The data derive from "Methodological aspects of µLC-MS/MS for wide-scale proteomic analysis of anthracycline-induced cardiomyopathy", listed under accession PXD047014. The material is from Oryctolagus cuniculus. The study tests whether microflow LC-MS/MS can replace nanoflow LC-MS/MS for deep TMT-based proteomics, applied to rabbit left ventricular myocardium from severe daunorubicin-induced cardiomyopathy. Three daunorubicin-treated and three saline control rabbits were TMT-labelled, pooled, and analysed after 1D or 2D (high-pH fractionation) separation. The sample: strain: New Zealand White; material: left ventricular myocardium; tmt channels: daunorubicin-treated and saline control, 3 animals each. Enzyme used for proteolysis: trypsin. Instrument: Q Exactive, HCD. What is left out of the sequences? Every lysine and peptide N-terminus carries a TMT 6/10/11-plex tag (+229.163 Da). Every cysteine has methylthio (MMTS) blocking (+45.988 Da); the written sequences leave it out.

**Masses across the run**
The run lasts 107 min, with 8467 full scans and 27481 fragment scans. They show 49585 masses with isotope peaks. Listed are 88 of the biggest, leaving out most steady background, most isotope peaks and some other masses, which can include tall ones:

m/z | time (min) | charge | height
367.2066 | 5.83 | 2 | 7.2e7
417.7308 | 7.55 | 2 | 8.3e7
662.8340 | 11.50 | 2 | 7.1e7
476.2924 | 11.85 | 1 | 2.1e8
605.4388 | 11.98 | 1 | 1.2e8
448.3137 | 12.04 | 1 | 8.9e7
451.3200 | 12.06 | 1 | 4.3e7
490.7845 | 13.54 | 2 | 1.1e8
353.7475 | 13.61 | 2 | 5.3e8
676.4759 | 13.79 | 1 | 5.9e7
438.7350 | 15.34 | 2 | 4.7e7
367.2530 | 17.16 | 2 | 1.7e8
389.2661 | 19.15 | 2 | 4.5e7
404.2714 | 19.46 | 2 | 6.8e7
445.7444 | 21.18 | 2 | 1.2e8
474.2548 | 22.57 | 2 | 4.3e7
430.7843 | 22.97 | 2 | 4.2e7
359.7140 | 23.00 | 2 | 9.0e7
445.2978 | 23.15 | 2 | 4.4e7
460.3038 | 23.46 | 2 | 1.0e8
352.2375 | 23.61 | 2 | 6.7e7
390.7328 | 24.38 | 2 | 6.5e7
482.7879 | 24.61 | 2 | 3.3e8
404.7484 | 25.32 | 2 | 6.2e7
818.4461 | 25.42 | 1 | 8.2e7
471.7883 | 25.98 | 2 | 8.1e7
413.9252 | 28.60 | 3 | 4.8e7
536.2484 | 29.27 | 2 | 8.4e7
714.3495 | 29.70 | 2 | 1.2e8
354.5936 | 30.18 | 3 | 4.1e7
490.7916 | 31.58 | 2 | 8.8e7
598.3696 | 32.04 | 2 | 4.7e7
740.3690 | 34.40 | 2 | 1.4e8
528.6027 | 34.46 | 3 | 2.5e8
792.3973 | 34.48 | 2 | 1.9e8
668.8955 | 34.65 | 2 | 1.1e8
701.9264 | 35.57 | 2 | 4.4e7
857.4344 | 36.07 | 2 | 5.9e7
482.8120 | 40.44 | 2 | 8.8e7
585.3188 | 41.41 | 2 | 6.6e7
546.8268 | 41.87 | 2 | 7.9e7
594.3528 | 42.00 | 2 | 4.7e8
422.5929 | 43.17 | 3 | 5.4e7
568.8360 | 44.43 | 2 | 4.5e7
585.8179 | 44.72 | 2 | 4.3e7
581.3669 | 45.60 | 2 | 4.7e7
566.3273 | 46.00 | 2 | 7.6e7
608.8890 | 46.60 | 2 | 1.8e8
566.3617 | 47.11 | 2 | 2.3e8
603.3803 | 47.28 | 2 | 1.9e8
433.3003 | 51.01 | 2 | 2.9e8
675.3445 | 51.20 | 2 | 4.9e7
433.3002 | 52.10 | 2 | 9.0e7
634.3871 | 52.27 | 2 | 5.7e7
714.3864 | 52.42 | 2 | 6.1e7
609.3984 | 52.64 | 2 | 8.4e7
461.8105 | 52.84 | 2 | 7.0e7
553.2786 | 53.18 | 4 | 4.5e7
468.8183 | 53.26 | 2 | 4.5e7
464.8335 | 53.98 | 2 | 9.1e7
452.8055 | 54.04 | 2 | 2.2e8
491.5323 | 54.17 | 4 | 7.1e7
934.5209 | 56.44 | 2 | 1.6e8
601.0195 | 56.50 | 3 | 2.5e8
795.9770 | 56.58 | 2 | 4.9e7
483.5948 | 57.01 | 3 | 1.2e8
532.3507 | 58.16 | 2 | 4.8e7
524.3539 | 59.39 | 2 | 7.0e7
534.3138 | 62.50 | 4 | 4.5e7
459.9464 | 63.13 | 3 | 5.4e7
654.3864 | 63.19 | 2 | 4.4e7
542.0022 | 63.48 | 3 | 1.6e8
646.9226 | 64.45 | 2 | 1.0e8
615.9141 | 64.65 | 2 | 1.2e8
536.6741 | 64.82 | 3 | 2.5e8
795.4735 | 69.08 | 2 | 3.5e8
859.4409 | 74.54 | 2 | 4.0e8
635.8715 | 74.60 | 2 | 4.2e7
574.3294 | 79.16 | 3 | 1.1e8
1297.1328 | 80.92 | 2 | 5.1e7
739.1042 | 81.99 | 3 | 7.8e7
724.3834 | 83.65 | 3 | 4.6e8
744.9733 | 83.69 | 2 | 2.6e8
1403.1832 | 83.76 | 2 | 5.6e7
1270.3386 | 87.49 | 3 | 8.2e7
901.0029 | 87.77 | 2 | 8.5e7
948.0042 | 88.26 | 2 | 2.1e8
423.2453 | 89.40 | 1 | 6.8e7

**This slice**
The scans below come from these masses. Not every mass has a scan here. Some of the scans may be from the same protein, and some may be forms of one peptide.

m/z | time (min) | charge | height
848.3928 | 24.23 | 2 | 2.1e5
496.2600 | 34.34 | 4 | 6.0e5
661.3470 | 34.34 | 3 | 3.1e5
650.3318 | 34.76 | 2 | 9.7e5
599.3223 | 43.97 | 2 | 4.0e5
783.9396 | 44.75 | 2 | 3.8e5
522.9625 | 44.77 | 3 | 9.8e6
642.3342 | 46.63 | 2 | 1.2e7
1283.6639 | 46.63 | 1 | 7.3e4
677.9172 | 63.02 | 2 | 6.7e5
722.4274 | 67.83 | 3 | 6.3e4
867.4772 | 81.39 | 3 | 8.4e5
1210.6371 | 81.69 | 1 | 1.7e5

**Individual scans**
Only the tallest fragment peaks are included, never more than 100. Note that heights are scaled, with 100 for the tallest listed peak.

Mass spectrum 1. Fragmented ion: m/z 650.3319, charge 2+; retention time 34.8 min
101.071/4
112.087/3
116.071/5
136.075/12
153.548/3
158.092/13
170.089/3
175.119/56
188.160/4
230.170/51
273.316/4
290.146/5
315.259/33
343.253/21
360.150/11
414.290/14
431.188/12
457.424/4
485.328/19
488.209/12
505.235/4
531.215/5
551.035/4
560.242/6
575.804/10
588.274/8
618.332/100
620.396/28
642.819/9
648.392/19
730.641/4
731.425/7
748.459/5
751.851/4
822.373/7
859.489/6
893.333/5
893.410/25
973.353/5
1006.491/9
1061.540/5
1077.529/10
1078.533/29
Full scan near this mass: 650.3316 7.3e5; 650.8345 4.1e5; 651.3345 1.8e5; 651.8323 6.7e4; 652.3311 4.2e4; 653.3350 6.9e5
Identified fragments: y(1) at 175.12, y(2) at 290.15, y(4) at 505.24, b(1) at 343.25, b(2) at 414.29, b(3) at 485.33, b(4) at 648.39, y(1)-NH3 at 158.09, y(3)-NH3 at 360.15, y(4)-NH3 at 488.21, y(5)-CH4SO at 588.27, y(7)-CH4SO at 822.37, y(8)-CH4SO at 893.41, b(5)-CH4SO at 731.43, b(6)-CH4SO at 859.49, b(8)-CH4SO at 1061.54, a(1) at 315.26, a(4) at 620.40, prec-CH4SO++ at 618.33, Imm-Q at 101.07, Imm-R-NH3 at 112.09, Imm-Y at 136.08, tag ion at 230.17
Proposed peptides:
1) IAAYM[Oxidation]QSDR: 99%
Protein: Glutathione S-transferase (GSTM3, G1SXQ0)

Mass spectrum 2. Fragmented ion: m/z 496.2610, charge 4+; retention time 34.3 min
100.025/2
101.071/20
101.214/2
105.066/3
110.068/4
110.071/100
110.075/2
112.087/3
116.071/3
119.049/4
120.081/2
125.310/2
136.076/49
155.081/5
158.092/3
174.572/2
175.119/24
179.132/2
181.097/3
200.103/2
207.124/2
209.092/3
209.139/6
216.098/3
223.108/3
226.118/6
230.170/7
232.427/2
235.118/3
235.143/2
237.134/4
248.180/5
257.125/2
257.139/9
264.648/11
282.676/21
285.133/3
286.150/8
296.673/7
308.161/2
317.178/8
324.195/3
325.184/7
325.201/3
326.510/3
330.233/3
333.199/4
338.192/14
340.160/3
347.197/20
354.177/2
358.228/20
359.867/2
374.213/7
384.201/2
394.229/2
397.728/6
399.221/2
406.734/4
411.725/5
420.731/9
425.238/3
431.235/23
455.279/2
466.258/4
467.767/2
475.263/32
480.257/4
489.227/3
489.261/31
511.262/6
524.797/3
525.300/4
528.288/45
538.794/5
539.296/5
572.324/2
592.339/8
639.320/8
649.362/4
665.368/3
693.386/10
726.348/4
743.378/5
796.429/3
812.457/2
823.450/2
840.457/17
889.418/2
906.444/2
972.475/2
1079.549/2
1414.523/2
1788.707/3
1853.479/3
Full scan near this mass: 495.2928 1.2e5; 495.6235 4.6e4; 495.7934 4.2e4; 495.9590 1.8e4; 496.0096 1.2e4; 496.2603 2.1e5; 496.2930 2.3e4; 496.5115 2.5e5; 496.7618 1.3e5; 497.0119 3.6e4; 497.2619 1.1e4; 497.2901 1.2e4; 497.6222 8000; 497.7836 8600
Identified fragments: y(1) at 175.12, y(3) at 374.21, y(4) at 431.24, y(5) at 528.29, y(5)++ at 264.65, y(7) at 743.38, y(8) at 906.44, b(1) at 358.23, b(2) at 455.28, b(3) at 592.34, b(3)++ at 296.67, b(4) at 693.39, b(4)++ at 347.20, b(5) at 840.46, b(5)++ at 420.73, b(6)++ at 489.26, b(6)+++ at 326.51, b(7)++ at 538.79, y(1)-NH3 at 158.09, y(2)-NH3 at 286.15, y(5)-NH3 at 511.26, y(6)-NH3 at 639.32, y(7)-NH3 at 726.35, y(8)-NH3 at 889.42, b(4)-H2O++ at 338.19, b(5)-H2O++ at 411.73, b(6)-H2O++ at 480.26, a(1) at 330.23, a(5) at 812.46, int. PG at 155.08, int. AQ at 200.10, int. PH-CO at 207.12, int. HV-CO at 209.14, int. SQ at 216.10, int. QP at 226.12, int. PH at 235.12, int. HV at 237.13, int. GAQ at 257.13, int. FH-CO at 257.14, int. FH at 285.13, int. QPGA at 354.18, int. FHV at 384.20, Imm-Q at 101.07, Imm-H at 110.07, Imm-R-NH3 at 112.09, Imm-F at 120.08, Imm-Y at 136.08, tag ion at 230.17, b(7)++ 13C at 539.30
Proposed peptides:
1) QPHTFHVYSQPGAQR: 99%
Protein: BAG cochaperone 3 (BAG3, G1T1S7)

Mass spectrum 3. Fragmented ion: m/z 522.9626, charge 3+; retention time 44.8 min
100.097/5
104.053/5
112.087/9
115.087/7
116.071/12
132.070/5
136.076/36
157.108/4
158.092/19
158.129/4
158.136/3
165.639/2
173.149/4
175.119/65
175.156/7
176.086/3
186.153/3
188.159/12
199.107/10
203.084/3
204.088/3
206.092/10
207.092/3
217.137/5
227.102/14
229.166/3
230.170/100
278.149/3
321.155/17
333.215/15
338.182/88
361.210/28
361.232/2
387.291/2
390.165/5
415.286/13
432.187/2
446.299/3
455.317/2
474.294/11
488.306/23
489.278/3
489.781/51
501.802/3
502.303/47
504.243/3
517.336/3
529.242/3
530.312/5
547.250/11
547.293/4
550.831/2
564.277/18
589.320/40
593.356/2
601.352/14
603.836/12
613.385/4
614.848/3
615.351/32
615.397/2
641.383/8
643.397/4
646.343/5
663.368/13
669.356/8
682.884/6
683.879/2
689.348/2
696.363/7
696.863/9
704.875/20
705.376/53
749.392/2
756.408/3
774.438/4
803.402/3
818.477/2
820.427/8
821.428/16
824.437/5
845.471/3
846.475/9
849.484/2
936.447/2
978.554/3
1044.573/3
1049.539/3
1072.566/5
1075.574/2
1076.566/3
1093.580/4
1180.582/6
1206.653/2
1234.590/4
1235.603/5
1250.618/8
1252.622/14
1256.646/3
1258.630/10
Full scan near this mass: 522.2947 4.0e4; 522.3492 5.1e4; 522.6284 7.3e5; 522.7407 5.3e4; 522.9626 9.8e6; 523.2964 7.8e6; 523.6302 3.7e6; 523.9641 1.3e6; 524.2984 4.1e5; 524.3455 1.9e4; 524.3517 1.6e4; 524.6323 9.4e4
Identified fragments: y(1) at 175.12, y(2) at 338.18, y(4) at 564.28, y(6) at 978.55, y(6)++ at 489.78, y(7) at 1093.58, y(7)++ at 547.29, y(8)++ at 603.84, b(1) at 361.21, b(2) at 474.29, b(3) at 589.32, b(4) at 646.34, b(5)++ at 502.30, b(6)++ at 550.83, b(7)++ at 615.35, y(1)-H2O at 157.11, y(1)-NH3 at 158.09, y(2)-NH3 at 321.16, y(4)-NH3 at 547.25, y(7)-H2O at 1075.57, a(1) at 333.22, a(2) at 446.30, int. PE-CO at 199.11, int. PE at 227.10, int. GK-CO at 387.29, int. PEY at 390.17, int. GK at 415.29, int. KP at 455.32, int. DGK at 530.31, int. GKPE at 641.38, int. IDGK at 643.40, Imm-M at 104.05, Imm-R-NH3 at 112.09, Imm-Y at 136.08, tag ion at 230.17
Proposed peptides:
1) MIDGKPEYR: 99%
Protein: Mitochondrial 2-oxoglutarate/malate carrier protein (SLC25A11, G1SER3)

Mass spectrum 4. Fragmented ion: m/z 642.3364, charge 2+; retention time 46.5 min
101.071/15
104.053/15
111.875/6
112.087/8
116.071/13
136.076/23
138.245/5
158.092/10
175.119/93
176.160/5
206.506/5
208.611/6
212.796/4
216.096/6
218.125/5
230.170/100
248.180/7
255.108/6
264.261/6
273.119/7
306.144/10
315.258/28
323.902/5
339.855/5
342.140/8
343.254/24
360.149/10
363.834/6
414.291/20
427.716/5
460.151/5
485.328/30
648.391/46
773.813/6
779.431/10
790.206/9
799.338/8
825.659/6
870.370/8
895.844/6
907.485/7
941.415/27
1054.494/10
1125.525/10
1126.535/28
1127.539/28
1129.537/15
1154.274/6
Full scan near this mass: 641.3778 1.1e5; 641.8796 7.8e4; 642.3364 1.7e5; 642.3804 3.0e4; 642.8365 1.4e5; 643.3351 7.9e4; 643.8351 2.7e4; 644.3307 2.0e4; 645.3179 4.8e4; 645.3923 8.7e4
Against scan 1, the neutral mass is about 15.99 Da lighter. The peaks in common include scan 1's b(1), b(2), b(3), b(4) and y(1).
Identified fragments: y(1) at 175.12, y(6) at 799.34, y(7) at 870.37, y(8) at 941.42, b(1) at 343.25, b(2) at 414.29, b(3) at 485.33, b(4) at 648.39, b(5) at 779.43, b(6) at 907.49, y(1)-NH3 at 158.09, y(2)-NH3 at 273.12, y(3)-NH3 at 360.15, a(1) at 315.26, int. QS at 216.10, int. AAY at 306.14, Imm-Q at 101.07, Imm-M at 104.05, Imm-R-NH3 at 112.09, Imm-Y at 136.08, tag ion at 230.17
Proposed peptides:
1) IAAYMQSDR: 99%
Protein: Glutathione S-transferase (GSTM3, G1SXQ0)

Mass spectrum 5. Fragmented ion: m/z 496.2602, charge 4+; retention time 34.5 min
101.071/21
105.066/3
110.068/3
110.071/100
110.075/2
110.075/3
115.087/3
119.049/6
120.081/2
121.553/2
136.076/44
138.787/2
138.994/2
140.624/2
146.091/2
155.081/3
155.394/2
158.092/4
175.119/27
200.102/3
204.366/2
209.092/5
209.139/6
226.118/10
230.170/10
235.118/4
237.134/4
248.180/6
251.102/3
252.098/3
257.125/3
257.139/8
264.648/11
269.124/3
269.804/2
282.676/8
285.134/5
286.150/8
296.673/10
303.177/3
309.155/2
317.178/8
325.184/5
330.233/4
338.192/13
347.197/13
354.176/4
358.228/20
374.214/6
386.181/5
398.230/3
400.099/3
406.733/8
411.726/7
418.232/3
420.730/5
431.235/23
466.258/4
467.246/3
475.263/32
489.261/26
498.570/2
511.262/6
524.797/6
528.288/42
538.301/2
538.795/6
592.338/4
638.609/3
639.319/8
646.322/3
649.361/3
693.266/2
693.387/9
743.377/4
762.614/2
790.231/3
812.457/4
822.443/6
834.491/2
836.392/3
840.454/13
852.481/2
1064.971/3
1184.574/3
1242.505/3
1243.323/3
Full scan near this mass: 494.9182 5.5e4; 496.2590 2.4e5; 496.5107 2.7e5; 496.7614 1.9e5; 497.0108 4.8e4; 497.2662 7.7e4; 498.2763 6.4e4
The same precursor as scan 2 and at about the same time. Shared peaks include that scan's b(6)++, b(7)++, y(1), y(3), y(4), y(5), y(5)++ and y(7).
Identified fragments: y(1) at 175.12, y(2) at 303.18, y(3) at 374.21, y(4) at 431.24, y(5) at 528.29, y(5)++ at 264.65, y(7) at 743.38, b(1) at 358.23, b(3) at 592.34, b(3)++ at 296.67, b(4) at 693.39, b(4)++ at 347.20, b(5) at 840.45, b(5)++ at 420.73, b(6)++ at 489.26, b(7)++ at 538.80, y(1)-NH3 at 158.09, y(2)-NH3 at 286.15, y(5)-NH3 at 511.26, y(6)-NH3 at 639.32, b(4)-H2O++ at 338.19, b(5)-H2O at 822.44, b(5)-H2O++ at 411.73, a(1) at 330.23, a(5) at 812.46, int. PG at 155.08, int. AQ at 200.10, int. HV-CO at 209.14, int. QP at 226.12, int. PH at 235.12, int. HV at 237.13, int. YS at 251.10, int. GAQ at 257.13, int. FH-CO at 257.14, int. FH at 285.13, int. QPGA at 354.18, int. HTF at 386.18, Imm-Q at 101.07, Imm-H at 110.07, Imm-F at 120.08, Imm-Y at 136.08, tag ion at 230.17
Proposed peptides:
1) QPHTFHVYSQPGAQR: 99%
Protein: BAG cochaperone 3 (BAG3, G1T1S7)

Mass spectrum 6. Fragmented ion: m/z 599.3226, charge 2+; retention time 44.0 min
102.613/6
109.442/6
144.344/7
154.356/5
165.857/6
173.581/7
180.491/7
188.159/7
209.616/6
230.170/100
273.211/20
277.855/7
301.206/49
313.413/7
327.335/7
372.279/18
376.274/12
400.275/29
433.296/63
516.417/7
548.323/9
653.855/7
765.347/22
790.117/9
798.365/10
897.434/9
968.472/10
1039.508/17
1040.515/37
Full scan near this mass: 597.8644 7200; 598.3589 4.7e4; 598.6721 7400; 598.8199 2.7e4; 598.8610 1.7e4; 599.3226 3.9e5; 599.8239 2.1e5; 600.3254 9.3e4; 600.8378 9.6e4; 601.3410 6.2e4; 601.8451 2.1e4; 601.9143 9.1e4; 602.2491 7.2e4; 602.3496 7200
Identified fragments: y(1) at 376.27, y(2) at 433.30, y(3) at 548.32, y(5) at 798.37, y(6) at 897.43, b(1) at 301.21, b(2) at 400.28, b(5) at 765.35, a(1) at 273.21, a(2) at 372.28, tag ion at 230.17
Proposed peptides:
1) AVCTDGK: 99%
Protein: Coenzyme Q-binding protein COQ10 homolog B, mitochondrial (COQ10A, G1TNE6)

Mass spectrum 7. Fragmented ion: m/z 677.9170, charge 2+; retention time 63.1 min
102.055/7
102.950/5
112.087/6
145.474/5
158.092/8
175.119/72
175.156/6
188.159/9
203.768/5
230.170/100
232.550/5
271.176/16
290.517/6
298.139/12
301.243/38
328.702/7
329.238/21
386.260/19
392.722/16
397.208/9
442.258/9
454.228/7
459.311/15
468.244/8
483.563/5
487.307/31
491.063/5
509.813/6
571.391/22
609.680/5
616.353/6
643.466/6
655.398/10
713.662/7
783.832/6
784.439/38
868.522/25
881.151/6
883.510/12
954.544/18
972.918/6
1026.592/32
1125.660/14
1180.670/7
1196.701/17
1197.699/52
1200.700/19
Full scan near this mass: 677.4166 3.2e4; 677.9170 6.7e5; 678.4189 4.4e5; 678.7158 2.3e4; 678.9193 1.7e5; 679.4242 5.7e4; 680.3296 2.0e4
Identified fragments: y(1) at 175.12, y(5) at 571.39, y(8) at 868.52, y(10) at 1026.59, b(1) at 329.24, b(2) at 386.26, b(3) at 487.31, b(5) at 655.40, b(6) at 784.44, b(7) at 883.51, b(8) at 954.54, y(1)-NH3 at 158.09, y(2)-NH3 at 271.18, a(1) at 301.24, a(3) at 459.31, int. PAE at 298.14, int. PAEV at 397.21, int. PAEVA at 468.24, Imm-E at 102.06, Imm-R-NH3 at 112.09, tag ion at 230.17
Proposed peptides:
1) VGTPAEVALIR: 99%
Protein: Mitochondrial 2-oxoglutarate/malate carrier protein (SLC25A11, G1SER3)

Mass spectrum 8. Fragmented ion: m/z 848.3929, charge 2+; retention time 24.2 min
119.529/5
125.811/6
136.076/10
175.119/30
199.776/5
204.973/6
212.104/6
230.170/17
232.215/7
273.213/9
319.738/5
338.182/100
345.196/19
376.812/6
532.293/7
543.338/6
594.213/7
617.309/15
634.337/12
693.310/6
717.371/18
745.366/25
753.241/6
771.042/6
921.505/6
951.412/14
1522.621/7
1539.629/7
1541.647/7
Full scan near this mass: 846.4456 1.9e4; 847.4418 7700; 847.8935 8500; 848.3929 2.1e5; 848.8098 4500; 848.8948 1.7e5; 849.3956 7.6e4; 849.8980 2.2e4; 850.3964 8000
Identified fragments: y(1) at 175.12, y(2) at 338.18, y(8) at 951.41, b(1) at 345.20, b(4) at 617.31, b(5) at 745.37, a(3) at 532.29, a(5) at 717.37, int. PN at 212.10, Imm-Y at 136.08, tag ion at 230.17
Proposed peptides:
1) DSQGQPNASEDYR: 90%
Protein: non-specific serine/threonine protein kinase (STK39, G1TEM4)

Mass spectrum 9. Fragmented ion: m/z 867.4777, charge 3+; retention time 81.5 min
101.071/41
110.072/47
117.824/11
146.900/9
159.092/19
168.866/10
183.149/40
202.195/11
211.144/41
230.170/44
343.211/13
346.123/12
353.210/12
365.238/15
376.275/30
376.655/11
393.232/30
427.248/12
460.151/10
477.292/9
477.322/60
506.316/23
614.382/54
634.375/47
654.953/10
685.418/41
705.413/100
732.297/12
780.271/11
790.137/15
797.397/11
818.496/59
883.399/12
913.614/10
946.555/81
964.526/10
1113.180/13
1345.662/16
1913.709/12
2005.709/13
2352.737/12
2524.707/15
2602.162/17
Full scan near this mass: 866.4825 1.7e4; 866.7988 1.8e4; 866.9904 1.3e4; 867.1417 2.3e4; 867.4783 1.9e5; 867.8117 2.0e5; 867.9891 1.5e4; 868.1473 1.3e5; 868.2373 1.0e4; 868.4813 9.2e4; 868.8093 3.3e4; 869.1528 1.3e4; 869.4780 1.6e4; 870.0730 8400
Identified fragments: y(1) at 376.28, y(2) at 477.32, y(3) at 614.38, y(4) at 685.42, y(4)++ at 343.21, y(9) at 1345.66, b(1) at 393.23, b(2) at 506.32, b(3) at 634.38, b(4) at 705.41, b(5) at 818.50, b(6) at 946.56, y(5)-H2O++ at 427.25, a(1) at 365.24, int. PI-CO at 183.15, int. PI at 211.14, int. SEE at 346.12, Imm-Q at 101.07, Imm-H at 110.07, Imm-W at 159.09, tag ion at 230.17
Proposed peptides:
1) YLQALQPIVSEEEWAHTK: 99%
Protein: Choline/carnitine acyltransferase domain-containing protein (A0A5F9DQ04)

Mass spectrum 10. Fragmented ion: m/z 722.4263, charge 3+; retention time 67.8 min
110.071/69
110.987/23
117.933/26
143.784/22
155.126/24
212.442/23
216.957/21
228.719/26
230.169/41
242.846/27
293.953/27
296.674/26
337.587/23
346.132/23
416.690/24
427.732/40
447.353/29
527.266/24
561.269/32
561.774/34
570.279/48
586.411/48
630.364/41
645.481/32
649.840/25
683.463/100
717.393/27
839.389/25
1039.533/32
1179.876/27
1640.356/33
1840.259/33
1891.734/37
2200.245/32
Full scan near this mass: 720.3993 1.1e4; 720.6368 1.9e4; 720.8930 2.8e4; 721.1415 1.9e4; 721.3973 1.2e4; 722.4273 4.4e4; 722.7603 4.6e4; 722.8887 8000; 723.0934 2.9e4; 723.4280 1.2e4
Identified fragments: y(3) at 586.41, y(4) at 683.46, b(4) at 630.36, b(5) at 717.39, b(6)++ at 427.73, b(9)-H2O++ at 570.28, Imm-H at 110.07, tag ion at 230.17
Proposed peptides:
1) ATVESHESSLVLPPIK: 85%
Protein: Protein-serine/threonine kinase (PDK2, G1U1W3)

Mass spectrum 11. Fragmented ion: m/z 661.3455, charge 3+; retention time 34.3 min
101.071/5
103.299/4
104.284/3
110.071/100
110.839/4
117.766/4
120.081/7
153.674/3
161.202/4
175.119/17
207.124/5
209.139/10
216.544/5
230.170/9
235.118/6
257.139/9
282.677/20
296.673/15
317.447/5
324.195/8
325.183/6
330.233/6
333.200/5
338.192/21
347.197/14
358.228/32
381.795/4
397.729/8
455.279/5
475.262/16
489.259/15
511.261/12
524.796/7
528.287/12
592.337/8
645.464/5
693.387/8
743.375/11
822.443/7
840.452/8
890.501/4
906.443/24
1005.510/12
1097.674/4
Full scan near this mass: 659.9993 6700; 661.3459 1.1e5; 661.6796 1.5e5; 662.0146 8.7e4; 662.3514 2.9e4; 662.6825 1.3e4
The same neutral mass as scan 2, at another charge and at about the same time. The peaks in common include scan 2's b(4), b(4)++, b(5), b(6)++, y(1), y(5), y(7) and y(8).
Identified fragments: y(1) at 175.12, y(5) at 528.29, y(7) at 743.38, y(8) at 906.44, y(9) at 1005.51, b(1) at 358.23, b(2) at 455.28, b(3) at 592.34, b(3)++ at 296.67, b(4) at 693.39, b(4)++ at 347.20, b(5) at 840.45, b(6)++ at 489.26, y(5)-NH3 at 511.26, b(4)-H2O++ at 338.19, b(5)-H2O at 822.44, a(1) at 330.23, int. PH-CO at 207.12, int. PH at 235.12, Imm-Q at 101.07, Imm-H at 110.07, Imm-F at 120.08, tag ion at 230.17
Proposed peptides:
1) QPHTFHVYSQPGAQR: 99%
Protein: BAG cochaperone 3 (BAG3, G1T1S7)

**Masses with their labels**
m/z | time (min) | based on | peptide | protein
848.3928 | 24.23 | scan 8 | DSQGQPNASEDYR | STK39
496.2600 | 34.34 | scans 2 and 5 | QPHTFHVYSQPGAQR | BAG3
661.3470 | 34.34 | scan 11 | QPHTFHVYSQPGAQR | BAG3
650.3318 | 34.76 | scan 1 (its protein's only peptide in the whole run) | IAAYM[Oxidation]QSDR | GSTM3 (rests on one peptide)
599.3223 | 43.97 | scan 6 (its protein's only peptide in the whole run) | AVCTDGK | COQ10A (rests on one peptide)
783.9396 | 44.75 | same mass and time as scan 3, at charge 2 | MIDGKPEYR | SLC25A11
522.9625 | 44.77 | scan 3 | MIDGKPEYR | SLC25A11
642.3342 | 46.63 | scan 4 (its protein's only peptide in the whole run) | IAAYMQSDR | GSTM3 (rests on one peptide)
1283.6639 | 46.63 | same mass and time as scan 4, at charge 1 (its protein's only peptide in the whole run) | IAAYMQSDR | GSTM3 (rests on one peptide)
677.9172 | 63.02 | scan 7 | VGTPAEVALIR | SLC25A11
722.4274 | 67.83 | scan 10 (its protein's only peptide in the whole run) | ATVESHESSLVLPPIK | PDK2 (rests on one peptide)
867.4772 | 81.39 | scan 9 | YLQALQPIVSEEEWAHTK | Choline/carnitine acyltransferase domain-containing protein (A0A5F9DQ04)
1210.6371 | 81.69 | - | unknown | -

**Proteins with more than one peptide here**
- Scans 3 and 7: 2 peptides of Mitochondrial 2-oxoglutarate/malate carrier protein (SLC25A11, G1SER3). These scans cover residues 136-146 and 252-260 of its 314 residues.